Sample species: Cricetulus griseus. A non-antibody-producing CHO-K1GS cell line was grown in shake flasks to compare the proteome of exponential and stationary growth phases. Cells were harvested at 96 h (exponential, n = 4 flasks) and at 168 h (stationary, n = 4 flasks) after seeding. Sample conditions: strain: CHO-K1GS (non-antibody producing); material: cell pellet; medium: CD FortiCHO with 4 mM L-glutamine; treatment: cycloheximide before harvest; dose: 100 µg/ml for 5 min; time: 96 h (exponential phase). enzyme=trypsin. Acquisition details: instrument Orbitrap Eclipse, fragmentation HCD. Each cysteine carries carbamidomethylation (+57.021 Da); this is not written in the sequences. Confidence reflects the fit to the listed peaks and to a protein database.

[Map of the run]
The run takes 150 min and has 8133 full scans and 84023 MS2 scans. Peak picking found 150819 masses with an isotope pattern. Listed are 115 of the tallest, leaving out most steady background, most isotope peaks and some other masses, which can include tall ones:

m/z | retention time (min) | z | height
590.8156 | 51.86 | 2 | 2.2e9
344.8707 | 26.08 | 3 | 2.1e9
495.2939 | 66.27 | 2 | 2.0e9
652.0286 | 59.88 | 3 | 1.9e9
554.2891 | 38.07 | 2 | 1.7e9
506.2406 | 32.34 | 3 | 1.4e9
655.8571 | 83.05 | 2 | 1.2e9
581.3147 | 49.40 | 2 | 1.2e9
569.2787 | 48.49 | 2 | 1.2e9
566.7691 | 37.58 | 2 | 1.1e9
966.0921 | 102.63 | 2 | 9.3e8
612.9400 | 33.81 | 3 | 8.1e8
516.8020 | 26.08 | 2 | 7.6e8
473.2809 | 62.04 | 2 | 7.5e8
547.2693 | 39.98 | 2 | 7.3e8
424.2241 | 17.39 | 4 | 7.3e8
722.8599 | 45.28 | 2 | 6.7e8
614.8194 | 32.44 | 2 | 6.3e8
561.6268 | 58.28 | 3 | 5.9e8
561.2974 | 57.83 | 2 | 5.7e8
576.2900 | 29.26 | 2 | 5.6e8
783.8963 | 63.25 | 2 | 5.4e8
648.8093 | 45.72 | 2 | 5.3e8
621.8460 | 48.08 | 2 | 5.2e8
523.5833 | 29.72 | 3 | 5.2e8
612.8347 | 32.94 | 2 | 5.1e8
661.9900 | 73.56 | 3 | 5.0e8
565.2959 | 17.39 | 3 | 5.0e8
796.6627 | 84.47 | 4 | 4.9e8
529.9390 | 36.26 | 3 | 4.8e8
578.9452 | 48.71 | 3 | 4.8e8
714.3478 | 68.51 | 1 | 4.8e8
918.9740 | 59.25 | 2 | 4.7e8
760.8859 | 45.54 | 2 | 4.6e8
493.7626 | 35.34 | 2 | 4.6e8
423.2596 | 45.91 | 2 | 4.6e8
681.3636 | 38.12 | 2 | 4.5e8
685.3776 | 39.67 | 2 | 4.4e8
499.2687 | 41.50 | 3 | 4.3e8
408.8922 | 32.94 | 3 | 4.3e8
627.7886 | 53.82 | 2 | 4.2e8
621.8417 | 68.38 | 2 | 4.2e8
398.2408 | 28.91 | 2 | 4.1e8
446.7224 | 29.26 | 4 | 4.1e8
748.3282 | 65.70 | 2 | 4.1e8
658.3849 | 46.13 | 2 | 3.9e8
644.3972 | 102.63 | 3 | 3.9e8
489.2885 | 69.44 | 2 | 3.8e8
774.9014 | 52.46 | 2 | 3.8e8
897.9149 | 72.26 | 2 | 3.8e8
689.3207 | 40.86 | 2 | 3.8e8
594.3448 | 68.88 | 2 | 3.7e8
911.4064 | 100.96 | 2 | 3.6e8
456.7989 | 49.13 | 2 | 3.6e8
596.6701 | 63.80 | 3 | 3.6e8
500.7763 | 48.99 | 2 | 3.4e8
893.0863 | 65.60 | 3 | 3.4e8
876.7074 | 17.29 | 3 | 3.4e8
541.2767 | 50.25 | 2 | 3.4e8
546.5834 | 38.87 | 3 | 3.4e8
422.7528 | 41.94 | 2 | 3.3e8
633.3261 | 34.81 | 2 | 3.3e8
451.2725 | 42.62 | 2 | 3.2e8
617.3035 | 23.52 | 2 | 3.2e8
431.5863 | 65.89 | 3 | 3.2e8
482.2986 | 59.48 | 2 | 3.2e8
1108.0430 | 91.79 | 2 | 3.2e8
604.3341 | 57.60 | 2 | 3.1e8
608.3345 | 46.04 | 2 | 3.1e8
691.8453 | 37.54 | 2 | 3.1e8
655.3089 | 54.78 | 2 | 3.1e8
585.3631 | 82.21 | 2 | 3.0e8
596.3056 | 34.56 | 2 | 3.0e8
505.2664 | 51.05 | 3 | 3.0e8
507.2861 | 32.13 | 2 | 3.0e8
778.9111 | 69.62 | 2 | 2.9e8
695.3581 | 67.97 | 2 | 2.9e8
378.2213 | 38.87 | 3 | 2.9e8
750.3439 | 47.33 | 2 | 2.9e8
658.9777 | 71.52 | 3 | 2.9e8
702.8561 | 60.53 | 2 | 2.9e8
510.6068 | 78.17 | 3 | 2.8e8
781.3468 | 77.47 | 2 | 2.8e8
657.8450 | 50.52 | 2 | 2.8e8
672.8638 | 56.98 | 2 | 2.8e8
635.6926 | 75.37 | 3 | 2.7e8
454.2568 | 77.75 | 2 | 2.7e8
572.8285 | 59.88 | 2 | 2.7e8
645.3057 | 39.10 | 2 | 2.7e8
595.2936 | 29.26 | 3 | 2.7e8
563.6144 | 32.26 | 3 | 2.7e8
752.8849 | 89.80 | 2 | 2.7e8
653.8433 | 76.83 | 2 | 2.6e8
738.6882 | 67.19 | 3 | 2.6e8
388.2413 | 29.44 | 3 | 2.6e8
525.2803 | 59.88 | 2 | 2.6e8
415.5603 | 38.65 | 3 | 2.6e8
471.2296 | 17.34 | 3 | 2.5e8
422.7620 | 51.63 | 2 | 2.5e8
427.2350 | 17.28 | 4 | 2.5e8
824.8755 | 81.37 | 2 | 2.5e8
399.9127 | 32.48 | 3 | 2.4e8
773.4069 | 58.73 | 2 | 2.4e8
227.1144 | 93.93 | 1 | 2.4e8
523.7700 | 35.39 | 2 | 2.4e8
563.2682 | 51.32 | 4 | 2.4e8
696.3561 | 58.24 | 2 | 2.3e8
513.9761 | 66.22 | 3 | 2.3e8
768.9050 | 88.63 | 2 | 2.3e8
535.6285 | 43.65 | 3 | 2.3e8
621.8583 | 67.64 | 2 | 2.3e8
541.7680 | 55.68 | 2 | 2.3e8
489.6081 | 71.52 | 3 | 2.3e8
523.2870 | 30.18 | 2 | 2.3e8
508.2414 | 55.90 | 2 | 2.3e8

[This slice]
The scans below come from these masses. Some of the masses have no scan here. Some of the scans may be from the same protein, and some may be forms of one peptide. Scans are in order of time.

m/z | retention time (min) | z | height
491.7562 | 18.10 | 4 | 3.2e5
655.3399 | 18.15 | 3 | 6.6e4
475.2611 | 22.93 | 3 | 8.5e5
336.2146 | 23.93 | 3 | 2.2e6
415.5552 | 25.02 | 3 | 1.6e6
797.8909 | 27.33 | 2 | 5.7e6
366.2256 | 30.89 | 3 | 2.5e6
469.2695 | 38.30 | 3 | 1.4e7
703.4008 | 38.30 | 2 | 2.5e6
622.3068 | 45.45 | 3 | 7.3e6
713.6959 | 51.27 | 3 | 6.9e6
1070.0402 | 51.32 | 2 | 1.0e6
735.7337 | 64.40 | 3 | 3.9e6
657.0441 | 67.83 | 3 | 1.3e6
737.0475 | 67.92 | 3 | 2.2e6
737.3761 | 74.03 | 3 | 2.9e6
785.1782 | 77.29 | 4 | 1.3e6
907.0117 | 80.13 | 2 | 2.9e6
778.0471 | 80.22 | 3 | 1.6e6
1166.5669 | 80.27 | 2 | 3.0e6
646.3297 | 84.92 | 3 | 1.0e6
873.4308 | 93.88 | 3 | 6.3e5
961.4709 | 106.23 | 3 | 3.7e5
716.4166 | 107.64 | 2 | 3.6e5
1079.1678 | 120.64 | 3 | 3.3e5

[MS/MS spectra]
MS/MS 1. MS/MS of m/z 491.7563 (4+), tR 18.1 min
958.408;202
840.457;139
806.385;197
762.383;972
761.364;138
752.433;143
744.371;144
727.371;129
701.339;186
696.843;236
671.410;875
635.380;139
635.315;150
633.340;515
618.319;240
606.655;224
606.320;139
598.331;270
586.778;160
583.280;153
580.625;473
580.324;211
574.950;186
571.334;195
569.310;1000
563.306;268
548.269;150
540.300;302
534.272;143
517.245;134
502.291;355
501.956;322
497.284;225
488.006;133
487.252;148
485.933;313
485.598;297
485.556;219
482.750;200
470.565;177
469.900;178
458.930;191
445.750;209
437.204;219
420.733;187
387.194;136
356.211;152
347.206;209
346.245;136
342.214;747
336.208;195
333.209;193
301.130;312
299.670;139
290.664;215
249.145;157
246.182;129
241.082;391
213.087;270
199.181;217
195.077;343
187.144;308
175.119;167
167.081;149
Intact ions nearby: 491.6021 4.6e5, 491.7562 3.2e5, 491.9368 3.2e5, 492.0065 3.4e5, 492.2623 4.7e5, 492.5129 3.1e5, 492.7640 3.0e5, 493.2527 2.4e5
Labelled peaks: 671.41 y(6), 336.21 y(6)++, 571.33 y(10)++, 635.38 y(11)++, 752.43 y(13)++, 501.96 y(13)+++, 540.30 y(14)+++, 569.31 y(15)+++, 241.08 b(2)-H2O, 487.25 prec-H2O++++, 342.21 NVK internal, 502.29 y(13)+++ isotope
Top hit: EESDSFKENVKPIKGEK
Estimated confidence: 0.90
Probable second peptide in the scan: RKPDTIEVQQMK (3+), giving 497.28 b(4), 534.27 y(4), 598.33 b(5), 633.34 y(5), 762.38 y(6), 840.46 b(7)

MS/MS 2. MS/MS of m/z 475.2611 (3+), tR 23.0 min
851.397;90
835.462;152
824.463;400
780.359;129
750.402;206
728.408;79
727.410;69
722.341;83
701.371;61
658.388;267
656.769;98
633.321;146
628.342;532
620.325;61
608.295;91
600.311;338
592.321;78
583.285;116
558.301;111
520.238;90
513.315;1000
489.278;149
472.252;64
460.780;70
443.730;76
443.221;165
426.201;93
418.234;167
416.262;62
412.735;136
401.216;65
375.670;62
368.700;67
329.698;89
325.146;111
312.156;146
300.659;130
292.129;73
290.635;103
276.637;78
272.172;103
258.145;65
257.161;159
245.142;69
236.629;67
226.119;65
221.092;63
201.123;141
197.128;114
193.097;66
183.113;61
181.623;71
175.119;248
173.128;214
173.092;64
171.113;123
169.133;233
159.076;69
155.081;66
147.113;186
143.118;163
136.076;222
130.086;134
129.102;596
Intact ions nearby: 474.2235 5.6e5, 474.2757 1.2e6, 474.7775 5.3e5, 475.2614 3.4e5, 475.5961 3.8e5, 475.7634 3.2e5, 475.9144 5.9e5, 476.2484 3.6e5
Labelled peaks: 175.12 y(1), 416.26 y(3), 513.32 y(4), 257.16 y(4)++, 628.34 y(5), 727.41 y(6), 824.46 y(7), 412.74 y(7)++, 401.22 b(4), 472.25 b(5), 236.63 b(5)++, 600.31 b(6), 300.66 b(6)++, 583.29 b(6)-NH3, 312.16 PVD internal
Top hit: TKGNAQPVDPIQR
Estimated confidence: 0.99

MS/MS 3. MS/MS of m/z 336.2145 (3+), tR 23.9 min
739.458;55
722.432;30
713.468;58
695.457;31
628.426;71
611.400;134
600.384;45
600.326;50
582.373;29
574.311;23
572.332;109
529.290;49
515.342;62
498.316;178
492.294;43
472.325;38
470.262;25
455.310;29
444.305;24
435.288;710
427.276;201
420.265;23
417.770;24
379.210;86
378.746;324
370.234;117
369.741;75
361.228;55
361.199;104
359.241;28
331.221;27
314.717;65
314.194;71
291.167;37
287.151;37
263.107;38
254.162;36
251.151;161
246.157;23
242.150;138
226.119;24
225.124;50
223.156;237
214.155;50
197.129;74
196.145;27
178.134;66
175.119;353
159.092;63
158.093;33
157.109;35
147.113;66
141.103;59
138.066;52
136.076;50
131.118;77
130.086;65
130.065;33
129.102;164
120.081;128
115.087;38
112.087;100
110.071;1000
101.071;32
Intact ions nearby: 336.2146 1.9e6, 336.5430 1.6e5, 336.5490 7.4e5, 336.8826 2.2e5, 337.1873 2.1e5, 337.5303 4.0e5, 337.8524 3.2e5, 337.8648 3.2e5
Labelled peaks: 175.12 y(1), 246.16 y(2), 515.34 y(4), 628.43 y(5), 314.72 y(5)++, 378.75 y(6)++, 435.29 y(7)++, 251.15 b(2), 379.21 b(3), 492.29 b(4), 157.11 y(1)-H2O, 158.09 y(1)-NH3, 498.32 y(4)-NH3, 611.40 y(5)-NH3, 739.46 y(6)-NH3, 370.23 y(6)-NH3++, 361.20 b(3)-H2O, 223.16 a(2), 214.16 LQ-CO internal, 242.15 LQ internal, 101.07 imm. Q, 110.07 imm. H, 112.09 imm. R-NH3
Top hit: HLQLLRAR
Estimated confidence: 0.75
Other candidates: none of these (prob. 0.25)

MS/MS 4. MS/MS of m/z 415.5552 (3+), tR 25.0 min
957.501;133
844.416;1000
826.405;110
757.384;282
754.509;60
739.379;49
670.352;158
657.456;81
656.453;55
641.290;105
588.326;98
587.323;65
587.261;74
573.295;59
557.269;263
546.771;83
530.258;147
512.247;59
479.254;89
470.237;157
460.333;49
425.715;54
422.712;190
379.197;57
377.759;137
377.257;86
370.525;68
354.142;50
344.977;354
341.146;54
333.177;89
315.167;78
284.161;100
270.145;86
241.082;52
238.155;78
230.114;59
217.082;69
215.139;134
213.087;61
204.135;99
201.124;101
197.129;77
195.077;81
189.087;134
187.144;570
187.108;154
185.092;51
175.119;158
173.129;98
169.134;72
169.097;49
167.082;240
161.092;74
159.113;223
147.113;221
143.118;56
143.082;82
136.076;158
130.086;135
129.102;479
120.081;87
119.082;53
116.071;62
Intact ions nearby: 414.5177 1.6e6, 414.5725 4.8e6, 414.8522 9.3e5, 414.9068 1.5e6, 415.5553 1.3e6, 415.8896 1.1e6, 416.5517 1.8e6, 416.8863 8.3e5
Labelled peaks: 147.11 y(1), 204.14 y(2), 333.18 y(3), 470.24 y(4), 557.27 y(5), 670.35 y(6), 757.38 y(7), 379.20 y(7)++, 844.42 y(8), 422.71 y(8)++, 957.50 y(9), 479.25 y(9)++, 573.30 y(11)++, 187.11 b(2), 129.10 y(1)-H2O, 130.09 y(1)-NH3, 315.17 y(3)-H2O, 739.38 y(7)-H2O, 826.41 y(8)-H2O, 169.10 b(2)-H2O, 270.15 b(3)-H2O, 159.11 a(2), 161.09 ST-CO internal, 173.13 IS-CO internal, 187.14 TI-CO internal, 189.09 ST internal, 197.13 TI-H2O internal, 201.12 IS internal, 215.14 TI internal, 354.14 SHE internal
Top hit: VSTISSLSHEGK
Estimated confidence: 0.99

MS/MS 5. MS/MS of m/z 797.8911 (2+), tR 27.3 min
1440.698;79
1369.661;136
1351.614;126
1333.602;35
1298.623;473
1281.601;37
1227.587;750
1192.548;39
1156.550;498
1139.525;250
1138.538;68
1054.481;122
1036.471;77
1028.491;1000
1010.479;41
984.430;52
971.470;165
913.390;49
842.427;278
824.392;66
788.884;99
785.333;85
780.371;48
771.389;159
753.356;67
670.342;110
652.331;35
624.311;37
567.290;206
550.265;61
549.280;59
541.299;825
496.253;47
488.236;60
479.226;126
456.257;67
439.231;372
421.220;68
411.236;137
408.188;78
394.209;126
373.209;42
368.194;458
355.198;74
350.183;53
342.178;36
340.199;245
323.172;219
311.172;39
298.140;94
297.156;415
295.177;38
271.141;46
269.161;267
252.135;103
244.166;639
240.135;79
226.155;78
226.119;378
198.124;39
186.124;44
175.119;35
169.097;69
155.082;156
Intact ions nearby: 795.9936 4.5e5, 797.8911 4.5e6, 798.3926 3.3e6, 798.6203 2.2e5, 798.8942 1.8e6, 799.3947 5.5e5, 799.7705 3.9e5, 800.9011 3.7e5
Labelled peaks: 244.17 y(2), 373.21 y(3), 541.30 y(5), 670.34 y(6), 771.39 y(7), 842.43 y(8), 971.47 y(9), 1028.49 y(10), 1156.55 y(11), 1227.59 y(12), 1298.62 y(13), 1369.66 y(14), 1440.70 y(15), 155.08 b(2), 226.12 b(3), 297.16 b(4), 368.19 b(5), 439.23 b(6), 567.29 b(7), 624.31 b(8), 753.36 b(9), 824.39 b(10), 1054.48 b(12), 1351.61 b(15), 226.16 y(2)-H2O, 355.20 y(3)-H2O, 652.33 y(6)-H2O, 1010.48 y(10)-H2O, 1138.54 y(11)-H2O, 1139.53 y(11)-NH3, 1281.60 y(13)-NH3, 350.18 b(5)-H2O, 421.22 b(6)-H2O, 549.28 b(7)-H2O, 550.27 b(7)-NH3, 1036.47 b(12)-H2O, 1333.60 b(15)-H2O, 198.12 a(3), 269.16 a(4), 340.20 a(5), 411.24 a(6), 788.88 prec-H2O++, 169.10 PA internal, 240.14 PAA internal, 271.14 AAQ internal, 298.14 EPA internal, 311.17 PAAA internal, 342.18 AAAQ internal
Top hit: GPAAAAQGEATEPAEPK
Estimated confidence: 0.99

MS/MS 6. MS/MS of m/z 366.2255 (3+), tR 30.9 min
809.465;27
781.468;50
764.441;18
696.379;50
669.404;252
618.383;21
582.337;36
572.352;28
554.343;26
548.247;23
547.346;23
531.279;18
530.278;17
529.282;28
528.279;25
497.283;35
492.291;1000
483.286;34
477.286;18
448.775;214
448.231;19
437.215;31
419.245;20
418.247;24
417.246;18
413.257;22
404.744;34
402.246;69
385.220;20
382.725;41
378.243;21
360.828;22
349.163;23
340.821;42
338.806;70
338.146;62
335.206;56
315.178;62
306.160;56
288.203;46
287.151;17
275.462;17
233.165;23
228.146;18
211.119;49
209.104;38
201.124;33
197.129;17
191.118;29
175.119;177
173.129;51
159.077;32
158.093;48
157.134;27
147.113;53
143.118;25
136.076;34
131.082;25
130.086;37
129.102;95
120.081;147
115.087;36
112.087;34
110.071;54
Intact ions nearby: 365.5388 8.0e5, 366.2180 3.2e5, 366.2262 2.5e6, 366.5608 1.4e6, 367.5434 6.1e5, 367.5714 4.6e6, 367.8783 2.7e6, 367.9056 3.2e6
Labelled peaks: 175.12 y(1), 288.20 y(2), 402.25 y(4), 572.35 y(6), 669.40 y(7), 335.21 y(7)++, 413.26 y(8)++, 448.78 y(9)++, 492.29 y(10)++, 201.12 b(2), 582.34 b(6), 809.47 b(9), 158.09 y(1)-NH3, 385.22 y(4)-NH3, 404.74 y(8)-NH3++, 483.29 y(10)-H2O++, 173.13 a(2), 554.34 a(6), 781.47 a(9), 131.08 SA-CO internal, 159.08 SA internal, 228.15 AR internal, 315.18 SAR internal, 112.09 imm. R-NH3
Top hit: LSARPGIGGIR
Estimated confidence: 0.99

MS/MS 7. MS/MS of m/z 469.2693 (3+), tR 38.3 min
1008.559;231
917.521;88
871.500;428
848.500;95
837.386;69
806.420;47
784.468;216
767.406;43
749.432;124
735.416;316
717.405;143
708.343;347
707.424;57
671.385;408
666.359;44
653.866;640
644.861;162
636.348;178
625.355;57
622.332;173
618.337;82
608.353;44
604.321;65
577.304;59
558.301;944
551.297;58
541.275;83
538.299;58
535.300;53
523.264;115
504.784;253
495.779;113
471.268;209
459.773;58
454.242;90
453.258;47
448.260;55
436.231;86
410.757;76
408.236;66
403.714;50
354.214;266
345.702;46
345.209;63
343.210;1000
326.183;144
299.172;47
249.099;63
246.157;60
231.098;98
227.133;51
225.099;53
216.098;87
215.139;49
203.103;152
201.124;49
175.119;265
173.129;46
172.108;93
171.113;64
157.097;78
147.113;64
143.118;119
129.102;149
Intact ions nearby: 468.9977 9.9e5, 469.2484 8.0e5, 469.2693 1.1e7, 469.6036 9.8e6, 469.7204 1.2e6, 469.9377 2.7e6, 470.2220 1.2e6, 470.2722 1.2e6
Labelled peaks: 175.12 y(1), 246.16 y(2), 343.21 y(3), 172.11 y(3)++, 471.27 y(4), 558.30 y(5), 671.39 y(6), 784.47 y(7), 871.50 y(8), 1008.56 y(9), 504.78 y(9)++, 625.36 y(11)++, 653.87 y(12)++, 157.10 b(2), 535.30 b(5), 622.33 b(6), 735.42 b(7), 848.50 b(8), 326.18 y(3)-NH3, 453.26 y(4)-H2O, 454.24 y(4)-NH3, 541.28 y(5)-NH3, 495.78 y(9)-H2O++, 644.86 y(12)-H2O++, 604.32 b(6)-H2O, 717.41 b(7)-H2O, 917.52 b(9)-H2O, 129.10 a(2), 707.42 a(7), 143.12 GI-CO internal, 171.11 GI internal, 173.13 SL-CO internal, 201.12 SL internal, 216.10 SQ internal, 225.10 HS internal, 299.17 GIQ internal, 436.23 GIQH internal
Top hit: VGIQHSLLSQPAR
Estimated confidence: 0.99

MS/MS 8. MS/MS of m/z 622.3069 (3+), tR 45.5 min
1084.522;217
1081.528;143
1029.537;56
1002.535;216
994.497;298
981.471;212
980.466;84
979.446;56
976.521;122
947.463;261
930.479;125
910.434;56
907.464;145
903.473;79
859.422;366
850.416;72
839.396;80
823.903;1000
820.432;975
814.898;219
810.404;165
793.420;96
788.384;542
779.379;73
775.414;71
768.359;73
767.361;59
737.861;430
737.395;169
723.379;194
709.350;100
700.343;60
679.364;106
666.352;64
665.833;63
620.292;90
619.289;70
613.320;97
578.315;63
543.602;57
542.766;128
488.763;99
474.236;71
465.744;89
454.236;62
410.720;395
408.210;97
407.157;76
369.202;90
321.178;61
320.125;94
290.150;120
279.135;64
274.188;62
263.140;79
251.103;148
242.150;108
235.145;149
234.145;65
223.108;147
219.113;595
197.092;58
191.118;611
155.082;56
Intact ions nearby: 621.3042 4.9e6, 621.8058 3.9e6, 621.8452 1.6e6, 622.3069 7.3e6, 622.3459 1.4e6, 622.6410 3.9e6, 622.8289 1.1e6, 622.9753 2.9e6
Labelled peaks: 234.15 y(2), 321.18 y(3), 408.21 y(4), 578.32 y(6), 679.36 y(7), 810.40 y(8), 947.46 y(9), 474.24 y(9)++, 1084.52 y(10), 542.77 y(10)++, 665.83 y(12)++, 709.35 y(13)++, 737.86 y(14)++, 788.38 y(15)++, 823.90 y(16)++, 859.42 y(17)++, 219.11 b(2), 290.15 b(3), 700.34 y(13)-H2O++, 779.38 y(15)-H2O++, 814.90 y(16)-H2O++, 850.42 y(17)-H2O++, 191.12 a(2)
Top hit: FAATGSFVHHMTGLSSSK
Estimated confidence: 0.99

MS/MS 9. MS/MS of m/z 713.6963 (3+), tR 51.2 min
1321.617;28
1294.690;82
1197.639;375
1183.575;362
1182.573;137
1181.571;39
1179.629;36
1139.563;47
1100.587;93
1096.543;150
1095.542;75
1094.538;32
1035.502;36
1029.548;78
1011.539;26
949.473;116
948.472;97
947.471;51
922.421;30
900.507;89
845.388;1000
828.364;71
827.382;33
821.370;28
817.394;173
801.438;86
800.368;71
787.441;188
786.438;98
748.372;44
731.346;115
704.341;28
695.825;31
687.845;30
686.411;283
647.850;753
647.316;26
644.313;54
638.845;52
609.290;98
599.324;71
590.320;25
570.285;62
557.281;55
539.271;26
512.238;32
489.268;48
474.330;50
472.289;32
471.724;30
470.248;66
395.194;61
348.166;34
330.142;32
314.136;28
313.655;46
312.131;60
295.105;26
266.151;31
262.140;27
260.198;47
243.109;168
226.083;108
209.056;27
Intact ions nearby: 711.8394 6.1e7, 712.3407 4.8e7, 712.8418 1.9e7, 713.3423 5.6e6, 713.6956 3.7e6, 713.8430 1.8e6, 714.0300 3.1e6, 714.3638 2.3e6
Labelled peaks: 260.20 y(2), 474.33 y(4), 686.41 y(6), 801.44 y(7), 900.51 y(8), 1029.55 y(9), 1100.59 y(10), 1197.64 y(11), 599.32 y(11)++, 1294.69 y(12), 647.85 y(12)++, 470.25 b(5), 557.28 b(6), 644.31 b(7), 731.35 b(8), 845.39 b(9), 471.72 b(10)++, 1011.54 y(9)-H2O, 1179.63 y(11)-H2O, 590.32 y(11)-H2O++, 638.85 y(12)-H2O++, 539.27 b(6)-H2O, 313.66 b(7)-H2O++, 827.38 b(9)-H2O, 828.36 b(9)-NH3, 1321.62 b(14)-NH3, 817.39 a(9), 243.11 GNA internal, 266.15 PPA internal, 314.14 PDT internal, 395.19 PPAE internal, 512.24 PAEVD internal, 609.29 PPAEVD internal
Top hit: RGNAASSSNPPAEVDPDTILK
Estimated confidence: 0.99

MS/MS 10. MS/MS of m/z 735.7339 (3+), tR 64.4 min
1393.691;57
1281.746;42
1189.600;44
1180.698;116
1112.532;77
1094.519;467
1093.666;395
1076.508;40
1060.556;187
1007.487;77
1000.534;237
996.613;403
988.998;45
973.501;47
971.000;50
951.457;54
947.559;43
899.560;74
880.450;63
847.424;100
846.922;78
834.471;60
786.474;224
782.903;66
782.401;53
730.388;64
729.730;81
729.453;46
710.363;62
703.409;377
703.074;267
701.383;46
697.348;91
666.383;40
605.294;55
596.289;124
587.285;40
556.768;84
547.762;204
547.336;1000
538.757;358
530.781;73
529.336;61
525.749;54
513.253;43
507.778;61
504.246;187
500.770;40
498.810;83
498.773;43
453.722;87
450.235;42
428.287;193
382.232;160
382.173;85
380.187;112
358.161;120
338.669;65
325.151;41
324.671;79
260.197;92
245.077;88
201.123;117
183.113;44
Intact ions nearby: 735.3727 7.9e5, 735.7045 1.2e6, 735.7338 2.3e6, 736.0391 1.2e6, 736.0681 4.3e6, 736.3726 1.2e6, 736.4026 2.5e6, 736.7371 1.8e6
Labelled peaks: 260.20 y(2), 428.29 y(4), 529.34 y(5), 729.45 y(7), 786.47 y(8), 899.56 y(9), 996.61 y(10), 498.81 y(10)++, 1093.67 y(11), 547.34 y(11)++, 1180.70 y(12), 1281.75 y(13), 338.67 b(5)++, 513.25 b(8)++, 1112.53 b(9), 556.77 b(9)++, 605.29 b(10)++, 710.36 b(12)++, 973.50 b(18)++, 382.23 b(3)-H3PO4, 380.19 b(6)-H2O++, 453.72 b(7)-H2O++, 1007.49 b(8)-H2O, 504.25 b(8)-H2O++, 1094.52 b(9)-H2O, 507.78 b(9)-H3PO4++, 547.76 b(9)-H2O++, 596.29 b(10)-H2O++, 880.45 b(16)-H2O++, 703.07 prec-H3PO4+++, 729.73 prec-H2O+++, 183.11 VT-H2O internal, 201.12 VT internal, 703.41 prec-H3PO4+++ isotope
Top hit: RRS(ph)PVTFTSPPIGTVTPALK
Estimated confidence: 0.95

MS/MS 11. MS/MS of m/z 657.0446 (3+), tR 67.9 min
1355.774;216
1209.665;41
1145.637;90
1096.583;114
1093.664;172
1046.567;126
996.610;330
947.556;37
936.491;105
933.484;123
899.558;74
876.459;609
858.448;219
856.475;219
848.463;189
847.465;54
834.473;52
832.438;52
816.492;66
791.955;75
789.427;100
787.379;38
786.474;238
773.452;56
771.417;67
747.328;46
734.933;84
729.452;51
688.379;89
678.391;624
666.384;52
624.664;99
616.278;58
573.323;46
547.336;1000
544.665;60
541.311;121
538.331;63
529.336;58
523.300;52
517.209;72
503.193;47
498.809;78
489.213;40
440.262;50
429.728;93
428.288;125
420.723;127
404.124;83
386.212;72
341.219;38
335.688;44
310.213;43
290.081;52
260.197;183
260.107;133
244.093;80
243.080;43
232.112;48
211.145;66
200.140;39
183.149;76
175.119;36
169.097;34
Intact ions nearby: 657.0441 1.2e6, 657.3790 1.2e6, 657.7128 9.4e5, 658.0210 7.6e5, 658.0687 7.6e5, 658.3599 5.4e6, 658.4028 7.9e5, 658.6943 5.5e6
Relative to scan 10, this peptide measures about 236.07 Da lighter. The peaks in common include that scan's y(5), y(7), y(8), y(9), y(10), y(10)++, y(11) and y(11)++. Moved by the same mass: that scan's b(9) to 876.46 (b(8) here).
Labelled peaks: 260.20 y(2), 428.29 y(4), 529.34 y(5), 729.45 y(7), 786.47 y(8), 899.56 y(9), 996.61 y(10), 498.81 y(10)++, 1093.66 y(11), 547.34 y(11)++, 440.26 b(4), 541.31 b(5), 688.38 b(6), 789.43 b(7), 876.46 b(8), 771.42 b(15)++, 538.33 y(11)-H2O++, 523.30 b(5)-H2O, 335.69 b(6)-H2O++, 386.21 b(7)-H2O++, 858.45 b(8)-H2O, 429.73 b(8)-H2O++, 848.46 a(8), 169.10 PA internal, 183.15 PI-CO internal, 211.15 PI internal
Top hit: RSPVTFTSPPIGTVTPALK
Estimated confidence: 0.99
Probable second peptide in the scan: VCENIPIVLCGNKVDIK (3+), giving 260.11 b(2), 503.19 b(4), 616.28 b(5), 773.45 y(7), 933.48 y(8), 1046.57 y(9), 1145.64 y(10), 1355.77 y(12)

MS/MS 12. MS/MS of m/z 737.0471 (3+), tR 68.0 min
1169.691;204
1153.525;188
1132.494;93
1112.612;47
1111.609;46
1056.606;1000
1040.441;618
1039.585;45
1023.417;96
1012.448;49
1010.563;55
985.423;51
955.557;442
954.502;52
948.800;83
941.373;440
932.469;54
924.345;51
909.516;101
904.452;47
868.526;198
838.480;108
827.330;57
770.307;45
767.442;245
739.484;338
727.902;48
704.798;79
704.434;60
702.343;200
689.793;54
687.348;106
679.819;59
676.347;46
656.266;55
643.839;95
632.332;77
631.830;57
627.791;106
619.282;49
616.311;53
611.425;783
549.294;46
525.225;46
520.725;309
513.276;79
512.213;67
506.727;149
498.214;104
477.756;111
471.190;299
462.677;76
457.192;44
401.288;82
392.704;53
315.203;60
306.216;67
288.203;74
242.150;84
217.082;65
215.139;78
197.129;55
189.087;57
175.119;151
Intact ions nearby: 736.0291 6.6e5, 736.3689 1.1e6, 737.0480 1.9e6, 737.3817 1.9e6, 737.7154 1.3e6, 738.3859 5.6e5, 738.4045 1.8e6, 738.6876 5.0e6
Labelled peaks: 175.12 y(1), 288.20 y(2), 401.29 y(3), 611.43 y(5), 306.22 y(5)++, 739.48 y(6), 868.53 y(7), 955.56 y(8), 1056.61 y(9), 1169.69 y(10), 525.23 b(4), 656.27 b(5), 770.31 b(6), 827.33 b(7), 941.37 b(8), 471.19 b(8)++, 1040.44 b(9), 520.73 b(9)++, 1153.53 b(10), 627.79 b(11)++, 1039.59 y(9)-NH3, 924.35 b(8)-NH3, 462.68 b(8)-NH3++, 1023.42 b(9)-NH3, 512.21 b(9)-NH3++, 619.28 b(11)-NH3++, 1012.45 a(9), 189.09 TS internal, 197.13 IT-H2O internal, 215.14 IT internal, 217.08 SE internal
Top hit: CNLHMNGNVITSEQPILLR
Estimated confidence: 0.99

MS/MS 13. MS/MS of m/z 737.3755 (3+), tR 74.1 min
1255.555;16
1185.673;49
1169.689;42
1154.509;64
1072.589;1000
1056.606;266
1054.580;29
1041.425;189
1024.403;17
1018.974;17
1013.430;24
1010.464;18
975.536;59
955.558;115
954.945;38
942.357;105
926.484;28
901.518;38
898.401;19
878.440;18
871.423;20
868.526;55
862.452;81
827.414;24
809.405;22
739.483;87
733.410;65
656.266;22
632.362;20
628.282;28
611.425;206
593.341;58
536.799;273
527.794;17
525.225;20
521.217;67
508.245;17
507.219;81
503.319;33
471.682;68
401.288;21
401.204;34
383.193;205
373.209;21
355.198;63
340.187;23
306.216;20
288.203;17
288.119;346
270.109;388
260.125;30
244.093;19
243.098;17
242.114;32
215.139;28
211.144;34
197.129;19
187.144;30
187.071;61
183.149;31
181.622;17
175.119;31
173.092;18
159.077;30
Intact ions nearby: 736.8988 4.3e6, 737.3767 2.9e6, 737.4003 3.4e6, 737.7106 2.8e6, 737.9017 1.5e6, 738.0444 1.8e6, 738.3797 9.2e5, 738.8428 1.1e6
Compared with scan 12, this peptide measures about 0.99 Da heavier. Shared peaks include that scan's y(3), y(5), y(5)++, y(6), y(7), y(8), y(9) and y(10). Shifted by that mass, divided by the ion's charge: scan 12's b(8) to 942.36, b(8)++ to 471.68, b(9) to 1041.43, b(9)++ to 521.22, b(10) to 1154.51.
Labelled peaks: 175.12 y(1), 288.20 y(2), 401.29 y(3), 611.43 y(5), 306.22 y(5)++, 739.48 y(6), 868.53 y(7), 955.56 y(8), 1056.61 y(9), 1169.69 y(10), 525.23 b(4), 656.27 b(5), 942.36 b(8), 471.68 b(8)++, 1041.43 b(9), 521.22 b(9)++, 1154.51 b(10), 1255.56 b(11), 628.28 b(11)++, 507.22 b(4)-H2O, 1024.40 b(9)-NH3, 1013.43 a(9)
Top hit: CNLHMN(deam)GNVITSEQPILLR
Estimated confidence: 0.90
Other candidates: CNLHMNGN(deam)VITSEQPILLR (prob. 0.10)

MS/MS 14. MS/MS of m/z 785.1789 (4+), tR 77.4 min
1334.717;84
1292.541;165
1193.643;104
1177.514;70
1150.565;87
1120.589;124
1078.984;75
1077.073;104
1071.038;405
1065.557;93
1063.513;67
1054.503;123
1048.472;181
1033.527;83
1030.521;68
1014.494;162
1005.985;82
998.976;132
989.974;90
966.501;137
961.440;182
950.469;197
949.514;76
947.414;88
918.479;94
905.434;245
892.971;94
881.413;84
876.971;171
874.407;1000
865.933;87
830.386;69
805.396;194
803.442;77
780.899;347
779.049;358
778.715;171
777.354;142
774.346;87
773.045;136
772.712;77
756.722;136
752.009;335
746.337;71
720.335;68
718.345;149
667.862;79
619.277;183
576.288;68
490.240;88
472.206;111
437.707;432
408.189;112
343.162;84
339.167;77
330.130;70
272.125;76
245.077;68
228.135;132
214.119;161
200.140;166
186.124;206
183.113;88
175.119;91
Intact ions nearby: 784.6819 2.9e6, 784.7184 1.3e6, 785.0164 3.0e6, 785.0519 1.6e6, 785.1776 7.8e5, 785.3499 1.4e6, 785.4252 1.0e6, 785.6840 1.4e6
Labelled peaks: none made
Top hit: unknown

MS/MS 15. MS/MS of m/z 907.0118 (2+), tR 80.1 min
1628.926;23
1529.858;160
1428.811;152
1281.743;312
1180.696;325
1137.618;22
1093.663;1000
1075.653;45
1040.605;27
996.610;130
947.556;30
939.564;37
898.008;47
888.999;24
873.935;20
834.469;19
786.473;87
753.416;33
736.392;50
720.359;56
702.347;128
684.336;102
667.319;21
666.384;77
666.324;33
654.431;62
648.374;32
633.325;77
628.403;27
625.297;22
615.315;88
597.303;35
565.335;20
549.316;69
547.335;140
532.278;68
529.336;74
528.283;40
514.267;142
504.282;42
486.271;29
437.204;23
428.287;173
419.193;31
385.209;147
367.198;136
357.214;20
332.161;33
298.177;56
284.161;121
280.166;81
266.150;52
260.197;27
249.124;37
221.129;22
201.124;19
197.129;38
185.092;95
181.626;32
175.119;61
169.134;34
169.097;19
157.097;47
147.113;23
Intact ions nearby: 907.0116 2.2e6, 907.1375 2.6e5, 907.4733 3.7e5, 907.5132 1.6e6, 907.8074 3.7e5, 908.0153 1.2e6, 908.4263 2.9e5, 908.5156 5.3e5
Against scan 11, this peptide measures about 156.10 Da lighter. Shared peaks include that scan's y(2), y(4), y(5), y(8), y(10), y(11) and y(11)++. Moved by the same mass: scan 11's b(4) to 284.16 (b(3) here), b(5) to 385.21 (b(4) here), b(6) to 532.28 (b(5) here), b(7) to 633.33 (b(6) here), b(8) to 720.36 (b(7) here).
Labelled peaks: 147.11 y(1), 260.20 y(2), 428.29 y(4), 529.34 y(5), 628.40 y(6), 786.47 y(8), 996.61 y(10), 1093.66 y(11), 547.34 y(11)++, 1180.70 y(12), 1281.74 y(13), 1428.81 y(14), 1529.86 y(15), 1628.93 y(16), 185.09 b(2), 284.16 b(3), 385.21 b(4), 532.28 b(5), 633.33 b(6), 720.36 b(7), 1075.65 y(11)-H2O, 266.15 b(3)-H2O, 367.20 b(4)-H2O, 514.27 b(5)-H2O, 615.32 b(6)-H2O, 702.35 b(7)-H2O, 157.10 a(2), 357.21 a(4), 504.28 a(5), 898.01 prec-H2O++, 169.10 PA internal, 169.13 PV-CO internal, 197.13 PV internal, 201.12 VT internal, 221.13 TF-CO internal, 249.12 TF internal, 280.17 PVT-H2O internal, 298.18 PVT internal, 437.20 TFTS internal, 565.34 PPIGTV internal
Top hit: SPVTFTSPPIGTVTPALK
Estimated confidence: 0.99

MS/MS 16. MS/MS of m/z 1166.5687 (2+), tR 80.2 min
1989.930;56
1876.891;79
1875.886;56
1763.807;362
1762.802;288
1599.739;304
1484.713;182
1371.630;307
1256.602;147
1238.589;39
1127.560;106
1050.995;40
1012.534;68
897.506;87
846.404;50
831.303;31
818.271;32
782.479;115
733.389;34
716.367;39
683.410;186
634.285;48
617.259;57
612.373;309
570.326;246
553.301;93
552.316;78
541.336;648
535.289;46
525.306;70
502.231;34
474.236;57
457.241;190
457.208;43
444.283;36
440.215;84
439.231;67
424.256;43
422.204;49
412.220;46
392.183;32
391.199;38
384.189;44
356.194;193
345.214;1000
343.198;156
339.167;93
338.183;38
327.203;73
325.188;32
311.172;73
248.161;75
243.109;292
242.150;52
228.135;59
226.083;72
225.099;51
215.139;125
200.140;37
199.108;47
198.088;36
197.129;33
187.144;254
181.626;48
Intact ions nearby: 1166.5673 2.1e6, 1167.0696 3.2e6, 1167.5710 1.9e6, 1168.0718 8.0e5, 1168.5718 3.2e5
Labelled peaks: 248.16 y(2), 345.21 y(3), 444.28 y(4), 541.34 y(5), 612.37 y(6), 683.41 y(7), 782.48 y(8), 897.51 y(9), 1012.53 y(10), 1127.56 y(11), 1256.60 y(12), 1371.63 y(13), 1484.71 y(14), 1599.74 y(15), 1762.80 y(16), 1875.89 y(17), 1989.93 y(18), 215.14 b(2), 343.20 b(3), 457.24 b(4), 570.33 b(5), 733.39 b(6), 327.20 y(3)-H2O, 1238.59 y(12)-H2O, 1051.00 y(19)-NH3++, 197.13 b(2)-H2O, 325.19 b(3)-H2O, 439.23 b(4)-H2O, 440.22 b(4)-NH3, 552.32 b(5)-H2O, 553.30 b(5)-NH3, 716.37 b(6)-NH3, 187.14 a(2), 199.11 PT internal, 200.14 NL-CO internal, 228.14 NL internal, 242.15 IQ internal, 243.11 QN internal, 356.19 IQN internal, 391.20 NLY internal, 392.18 LYD internal, 1763.81 y(16) isotope, 1876.89 y(17) isotope
Top hit: TIQNLYDLDEDDDVAAPVPTK
Estimated confidence: 0.99

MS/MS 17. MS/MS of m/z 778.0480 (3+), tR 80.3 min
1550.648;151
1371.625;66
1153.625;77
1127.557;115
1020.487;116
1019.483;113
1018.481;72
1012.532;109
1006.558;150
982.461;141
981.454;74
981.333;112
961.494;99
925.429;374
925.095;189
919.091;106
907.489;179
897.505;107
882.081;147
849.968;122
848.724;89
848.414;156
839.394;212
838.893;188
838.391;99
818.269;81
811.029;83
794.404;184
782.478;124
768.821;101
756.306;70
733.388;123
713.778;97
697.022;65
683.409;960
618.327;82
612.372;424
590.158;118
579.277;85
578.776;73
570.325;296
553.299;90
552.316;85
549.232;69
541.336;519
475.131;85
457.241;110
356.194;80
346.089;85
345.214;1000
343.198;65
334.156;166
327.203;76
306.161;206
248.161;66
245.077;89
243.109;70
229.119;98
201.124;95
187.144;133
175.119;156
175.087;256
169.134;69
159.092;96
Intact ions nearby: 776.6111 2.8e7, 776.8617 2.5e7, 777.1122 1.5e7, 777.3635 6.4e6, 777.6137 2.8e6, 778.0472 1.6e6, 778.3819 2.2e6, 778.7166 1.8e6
The same neutral mass as scan 16, at another charge and at about the same time. Recurring here: that scan's y(5), y(6), y(7), y(8), y(9), y(10), y(11) and y(13).
Labelled peaks: 248.16 y(2), 345.21 y(3), 541.34 y(5), 612.37 y(6), 683.41 y(7), 782.48 y(8), 897.51 y(9), 1012.53 y(10), 1127.56 y(11), 1371.63 y(13), 343.20 b(3), 457.24 b(4), 570.33 b(5), 733.39 b(6), 848.41 b(7), 961.49 b(8), 1550.65 b(13), 327.20 y(3)-H2O, 552.32 b(5)-H2O, 553.30 b(5)-NH3, 187.14 a(2), 201.12 DL-CO internal, 229.12 DL internal, 243.11 QN internal, 245.08 DE internal, 346.09 DDD internal, 356.19 IQN internal, 475.13 DEDD internal
Top hit: TIQNLYDLDEDDDVAAPVPTK
Estimated confidence: 0.99

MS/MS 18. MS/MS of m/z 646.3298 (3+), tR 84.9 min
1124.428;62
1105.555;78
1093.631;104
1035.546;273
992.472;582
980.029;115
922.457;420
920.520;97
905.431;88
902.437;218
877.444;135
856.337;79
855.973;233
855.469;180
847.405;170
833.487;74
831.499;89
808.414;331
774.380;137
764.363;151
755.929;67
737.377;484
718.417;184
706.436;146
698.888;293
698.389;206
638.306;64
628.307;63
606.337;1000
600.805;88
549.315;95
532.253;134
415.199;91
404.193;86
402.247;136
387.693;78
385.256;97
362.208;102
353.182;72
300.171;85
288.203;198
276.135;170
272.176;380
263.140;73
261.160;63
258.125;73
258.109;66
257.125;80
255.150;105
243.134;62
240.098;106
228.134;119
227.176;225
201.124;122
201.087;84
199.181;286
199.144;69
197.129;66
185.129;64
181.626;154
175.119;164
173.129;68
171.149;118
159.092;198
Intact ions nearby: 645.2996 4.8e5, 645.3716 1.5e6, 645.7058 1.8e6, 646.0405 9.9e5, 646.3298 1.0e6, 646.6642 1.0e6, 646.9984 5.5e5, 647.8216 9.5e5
Labelled peaks: 175.12 y(1), 402.25 y(3), 549.32 y(4), 606.34 y(5), 737.38 y(6), 808.41 y(7), 922.46 y(8), 1035.55 y(9), 276.14 b(2), 404.19 b(3), 532.25 b(4), 774.38 b(6), 902.44 b(7), 905.43 y(8)-NH3, 638.31 y(11)-NH3++, 258.13 b(2)-H2O, 628.31 b(5)-NH3
Top hit: FQQQLEQLNAMGFINR
Estimated confidence: 0.99

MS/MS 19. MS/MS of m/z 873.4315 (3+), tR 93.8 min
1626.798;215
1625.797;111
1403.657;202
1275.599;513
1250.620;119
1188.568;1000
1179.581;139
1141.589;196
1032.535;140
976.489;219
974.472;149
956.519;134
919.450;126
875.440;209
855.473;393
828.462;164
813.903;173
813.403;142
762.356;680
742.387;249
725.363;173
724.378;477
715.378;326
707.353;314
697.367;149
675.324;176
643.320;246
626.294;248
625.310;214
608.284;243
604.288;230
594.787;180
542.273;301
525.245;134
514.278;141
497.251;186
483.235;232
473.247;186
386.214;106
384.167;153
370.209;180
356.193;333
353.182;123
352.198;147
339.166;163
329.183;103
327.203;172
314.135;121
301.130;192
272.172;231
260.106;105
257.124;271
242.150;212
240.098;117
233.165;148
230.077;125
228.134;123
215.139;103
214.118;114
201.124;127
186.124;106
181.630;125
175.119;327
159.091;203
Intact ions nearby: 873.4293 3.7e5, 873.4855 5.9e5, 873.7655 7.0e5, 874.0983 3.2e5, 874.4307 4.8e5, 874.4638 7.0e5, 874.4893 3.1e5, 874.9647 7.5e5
Labelled peaks: 175.12 y(1), 272.17 y(2), 386.21 y(3), 473.25 y(4), 604.29 y(5), 675.32 y(6), 762.36 y(7), 875.44 y(8), 976.49 y(9), 1188.57 y(11), 594.79 y(11)++, 1275.60 y(12), 1403.66 y(13), 257.12 b(2), 370.21 b(3), 715.38 b(6), 828.46 b(7), 956.52 b(8), 240.10 b(2)-NH3, 352.20 b(3)-H2O, 353.18 b(3)-NH3, 697.37 b(6)-H2O, 201.12 LS internal, 215.14 TL internal, 242.15 QL internal, 260.11 QM internal, 314.14 PDT internal
Top hit: QQLPTFLQQMQSPDTLSAMSNPR
Estimated confidence: 0.99

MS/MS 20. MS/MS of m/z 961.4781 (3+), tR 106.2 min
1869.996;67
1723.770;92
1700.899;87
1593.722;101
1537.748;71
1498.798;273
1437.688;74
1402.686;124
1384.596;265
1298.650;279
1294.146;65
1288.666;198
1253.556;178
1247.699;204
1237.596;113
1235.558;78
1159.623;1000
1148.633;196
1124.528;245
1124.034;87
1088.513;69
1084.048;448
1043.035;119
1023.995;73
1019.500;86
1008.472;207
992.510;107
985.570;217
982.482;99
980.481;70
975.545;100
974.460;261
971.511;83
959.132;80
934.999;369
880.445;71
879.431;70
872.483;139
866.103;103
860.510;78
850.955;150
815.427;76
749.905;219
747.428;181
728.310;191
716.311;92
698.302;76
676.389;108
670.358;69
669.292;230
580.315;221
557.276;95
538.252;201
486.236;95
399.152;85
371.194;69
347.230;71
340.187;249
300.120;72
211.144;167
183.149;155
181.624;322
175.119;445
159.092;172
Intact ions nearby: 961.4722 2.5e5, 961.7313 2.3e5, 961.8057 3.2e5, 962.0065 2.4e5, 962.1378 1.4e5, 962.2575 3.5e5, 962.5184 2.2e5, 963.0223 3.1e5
Labelled peaks: 347.23 y(3), 676.39 y(6), 747.43 y(7), 860.51 y(8), 975.55 y(9), 1159.62 y(11), 580.32 y(11)++, 1288.67 y(12), 1498.80 y(14), 749.91 y(14)++, 815.43 y(15)++, 1084.05 y(20)++, 371.19 b(4), 716.31 b(7), 1253.56 b(12), 1384.60 b(13), 1723.77 b(16), 698.30 b(7)-H2O, 300.12 PSD internal, 340.19 PLE internal, 538.25 PPDVE internal, 669.29 PPDVEM internal
Top hit: GALEESEPPDVEMPLEPSDIATDLSLK
Estimated confidence: 0.90

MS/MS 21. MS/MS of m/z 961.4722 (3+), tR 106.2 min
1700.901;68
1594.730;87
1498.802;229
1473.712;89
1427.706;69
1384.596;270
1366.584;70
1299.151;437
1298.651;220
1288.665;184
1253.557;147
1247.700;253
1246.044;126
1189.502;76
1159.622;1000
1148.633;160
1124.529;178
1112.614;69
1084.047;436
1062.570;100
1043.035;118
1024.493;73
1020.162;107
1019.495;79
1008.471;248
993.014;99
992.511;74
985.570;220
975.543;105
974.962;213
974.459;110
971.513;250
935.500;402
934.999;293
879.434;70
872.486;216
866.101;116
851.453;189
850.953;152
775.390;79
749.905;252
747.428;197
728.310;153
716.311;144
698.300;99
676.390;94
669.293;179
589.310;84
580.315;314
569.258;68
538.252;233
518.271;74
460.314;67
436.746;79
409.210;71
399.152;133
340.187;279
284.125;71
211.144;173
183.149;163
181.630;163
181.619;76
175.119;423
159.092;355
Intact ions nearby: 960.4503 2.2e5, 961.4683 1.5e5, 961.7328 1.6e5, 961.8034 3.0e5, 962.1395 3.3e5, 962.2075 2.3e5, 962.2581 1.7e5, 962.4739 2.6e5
Same precursor as scan 20 and at about the same time. Shared peaks include scan 20's y(7), y(9), y(11), y(11)++, y(12), y(14), y(14)++ and y(20)++.
Labelled peaks: 460.31 y(4), 676.39 y(6), 747.43 y(7), 975.54 y(9), 1062.57 y(10), 1159.62 y(11), 580.32 y(11)++, 1288.67 y(12), 1498.80 y(14), 749.91 y(14)++, 1084.05 y(20)++, 716.31 b(7), 1253.56 b(12), 1384.60 b(13), 1594.73 b(15), 569.26 b(6)-H2O, 698.30 b(7)-H2O, 1366.58 b(13)-H2O, 340.19 PLE internal, 409.21 PPDV internal, 538.25 PPDVE internal, 669.29 PPDVEM internal
Top hit: GALEESEPPDVEMPLEPSDIATDLSLK
Estimated confidence: 0.90
Probable second peptide in the scan: KGSITSVQAIYVPADDLTDPAPATTFAHLDATTVLSR (4+), giving 175.12 y(1), 872.49 b(9), 985.57 b(10), 1112.61 y(10), 1148.63 b(11), 1247.70 b(12), 1700.90 y(16)

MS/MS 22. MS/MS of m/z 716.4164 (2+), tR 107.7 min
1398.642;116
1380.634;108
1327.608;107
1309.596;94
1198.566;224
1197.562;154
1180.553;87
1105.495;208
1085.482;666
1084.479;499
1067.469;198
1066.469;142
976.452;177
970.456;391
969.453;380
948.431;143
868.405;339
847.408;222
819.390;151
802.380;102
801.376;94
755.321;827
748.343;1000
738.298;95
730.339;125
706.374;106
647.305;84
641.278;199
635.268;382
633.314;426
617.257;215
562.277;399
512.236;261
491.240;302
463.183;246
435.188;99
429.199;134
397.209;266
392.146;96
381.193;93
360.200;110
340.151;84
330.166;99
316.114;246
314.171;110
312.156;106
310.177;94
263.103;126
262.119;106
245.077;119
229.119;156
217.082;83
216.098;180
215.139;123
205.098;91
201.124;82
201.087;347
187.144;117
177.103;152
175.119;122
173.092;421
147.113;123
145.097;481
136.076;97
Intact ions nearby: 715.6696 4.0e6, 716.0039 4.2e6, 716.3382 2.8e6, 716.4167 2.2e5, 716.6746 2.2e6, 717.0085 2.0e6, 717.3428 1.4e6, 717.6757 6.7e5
Labelled peaks: 147.11 y(1), 216.10 b(2), 312.16 b(3)-NH3
Top hit: SQIDQLVLIFAGK
Estimated confidence: 0.60
Other candidates: none of these (prob. 0.40)
Probable second peptide in the scan: TAFDEAIAELDTLNEDSYK (3+), giving 173.09 b(2), 310.18 y(2), 397.21 y(3), 435.19 b(4), 512.24 y(4), 635.27 b(6), 641.28 y(5), 755.32 y(6), 819.39 b(8), 868.41 y(7), 948.43 b(9), 969.45 y(8), 1084.48 y(9), 1197.56 y(10)

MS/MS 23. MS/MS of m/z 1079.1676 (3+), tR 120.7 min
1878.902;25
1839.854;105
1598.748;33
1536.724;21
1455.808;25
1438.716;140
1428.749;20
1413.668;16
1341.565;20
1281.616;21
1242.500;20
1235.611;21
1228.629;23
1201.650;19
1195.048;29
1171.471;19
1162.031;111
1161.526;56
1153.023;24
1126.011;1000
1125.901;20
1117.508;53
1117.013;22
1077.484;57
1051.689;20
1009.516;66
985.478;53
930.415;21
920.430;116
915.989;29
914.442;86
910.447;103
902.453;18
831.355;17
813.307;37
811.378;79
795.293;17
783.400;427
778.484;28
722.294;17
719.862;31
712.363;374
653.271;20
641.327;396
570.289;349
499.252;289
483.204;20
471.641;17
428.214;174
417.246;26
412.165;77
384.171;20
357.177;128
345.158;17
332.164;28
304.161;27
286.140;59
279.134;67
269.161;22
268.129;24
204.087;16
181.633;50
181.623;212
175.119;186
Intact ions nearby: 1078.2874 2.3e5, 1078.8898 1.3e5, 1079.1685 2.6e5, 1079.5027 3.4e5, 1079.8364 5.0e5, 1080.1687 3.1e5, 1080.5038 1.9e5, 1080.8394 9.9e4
Labelled peaks: 175.12 y(1), 304.16 y(2), 417.25 y(3), 811.38 y(6), 910.45 y(7), 1009.52 y(8), 1438.72 y(12), 719.86 y(12)++, 1598.75 y(13), 1839.85 y(16), 920.43 y(16)++, 1077.48 y(19)++, 1126.01 y(20)++, 1161.53 y(21)++, 286.14 b(3), 357.18 b(4), 428.21 b(5), 499.25 b(6), 570.29 b(7), 641.33 b(8), 712.36 b(9), 783.40 b(10), 914.44 b(11), 985.48 b(12), 1117.01 y(20)-H2O++, 1153.02 y(21)-NH3++, 268.13 b(3)-H2O, 345.16 AAAM internal, 412.17 PPGC internal, 1117.51 y(20)-H2O++ isotope, 1162.03 y(21)++ isotope
Top hit: (ac)-ATAAAAAAAAMAPPGCPGSCPNFAVVCSFLER
Estimated confidence: 0.99

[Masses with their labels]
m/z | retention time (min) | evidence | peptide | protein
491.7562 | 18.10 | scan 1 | EESDSFKENVKPIKGEK | Remodeling and spacing factor 1 (A0A8C2LNM1)
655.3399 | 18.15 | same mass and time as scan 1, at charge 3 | EESDSFKENVKPIKGEK | Remodeling and spacing factor 1 (A0A8C2LNM1)
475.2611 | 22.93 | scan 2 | TKGNAQPVDPIQR | Remodeling and spacing factor 1 (A0A8C2LNM1)
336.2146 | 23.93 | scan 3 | HLQLLRAR (uncertain) | -
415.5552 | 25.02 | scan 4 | VSTISSLSHEGK | Remodeling and spacing factor 1 (A0A8C2LNM1)
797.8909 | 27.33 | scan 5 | GPAAAAQGEATEPAEPK | Ubqln2
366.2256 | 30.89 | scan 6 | LSARPGIGGIR | Poldip3
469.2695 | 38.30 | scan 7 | VGIQHSLLSQPAR | Poldip3
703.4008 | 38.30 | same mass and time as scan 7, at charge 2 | VGIQHSLLSQPAR | Poldip3
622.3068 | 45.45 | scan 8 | FAATGSFVHHMTGLSSSK | Poldip3
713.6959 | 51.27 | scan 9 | RGNAASSSNPPAEVDPDTILK | Poldip3
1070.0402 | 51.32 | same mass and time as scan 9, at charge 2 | RGNAASSSNPPAEVDPDTILK | Poldip3
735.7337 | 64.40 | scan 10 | RRS(ph)PVTFTSPPIGTVTPALK | Poldip3
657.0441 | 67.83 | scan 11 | RSPVTFTSPPIGTVTPALK | Poldip3
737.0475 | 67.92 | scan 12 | CNLHMNGNVITSEQPILLR | Poldip3
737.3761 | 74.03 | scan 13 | CNLHMN(deam)GNVITSEQPILLR (site uncertain) | Poldip3
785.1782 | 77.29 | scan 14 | unknown | -
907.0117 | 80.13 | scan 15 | SPVTFTSPPIGTVTPALK | Poldip3
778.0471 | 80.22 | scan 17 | TIQNLYDLDEDDDVAAPVPTK | a variant or close relative of Poldip3
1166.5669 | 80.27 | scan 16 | TIQNLYDLDEDDDVAAPVPTK | a variant or close relative of Poldip3
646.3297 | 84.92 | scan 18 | FQQQLEQLNAMGFINR | Ubqln2
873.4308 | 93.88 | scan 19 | QQLPTFLQQMQSPDTLSAMSNPR | a variant or close relative of Ubqln2
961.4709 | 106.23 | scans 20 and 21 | GALEESEPPDVEMPLEPSDIATDLSLK | Remodeling and spacing factor 1 (A0A8C2LNM1)
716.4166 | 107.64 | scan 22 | SQIDQLVLIFAGK (uncertain) | Ubqln2, if the peptide is right
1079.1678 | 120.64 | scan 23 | (ac)-ATAAAAAAAAMAPPGCPGSCPNFAVVCSFLER | Remodeling and spacing factor 1 (A0A8C2LNM1)

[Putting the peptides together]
- Scans 1, 2, 4, 20, 21 and 23: 5 peptides of Remodeling and spacing factor 1 (A0A8C2LNM1). These scans cover residues 2-33, 254-266, 311-327, 425-436 and 524-550 of its 1434 residues.
- Scans 5, 18 and 19: 3 peptides of Ubiquilin-2 isoform X2 (Ubqln2, A0A9J7GK18) or of its close relatives. Scan 22 may belong here too.
- Scans 6, 7, 8, 9, 10, 11, 12, 13, 15, 16 and 17: 9 peptides of Polymerase delta-interacting protein 3 (Poldip3, A0A8C2LGW2) or of its close relatives.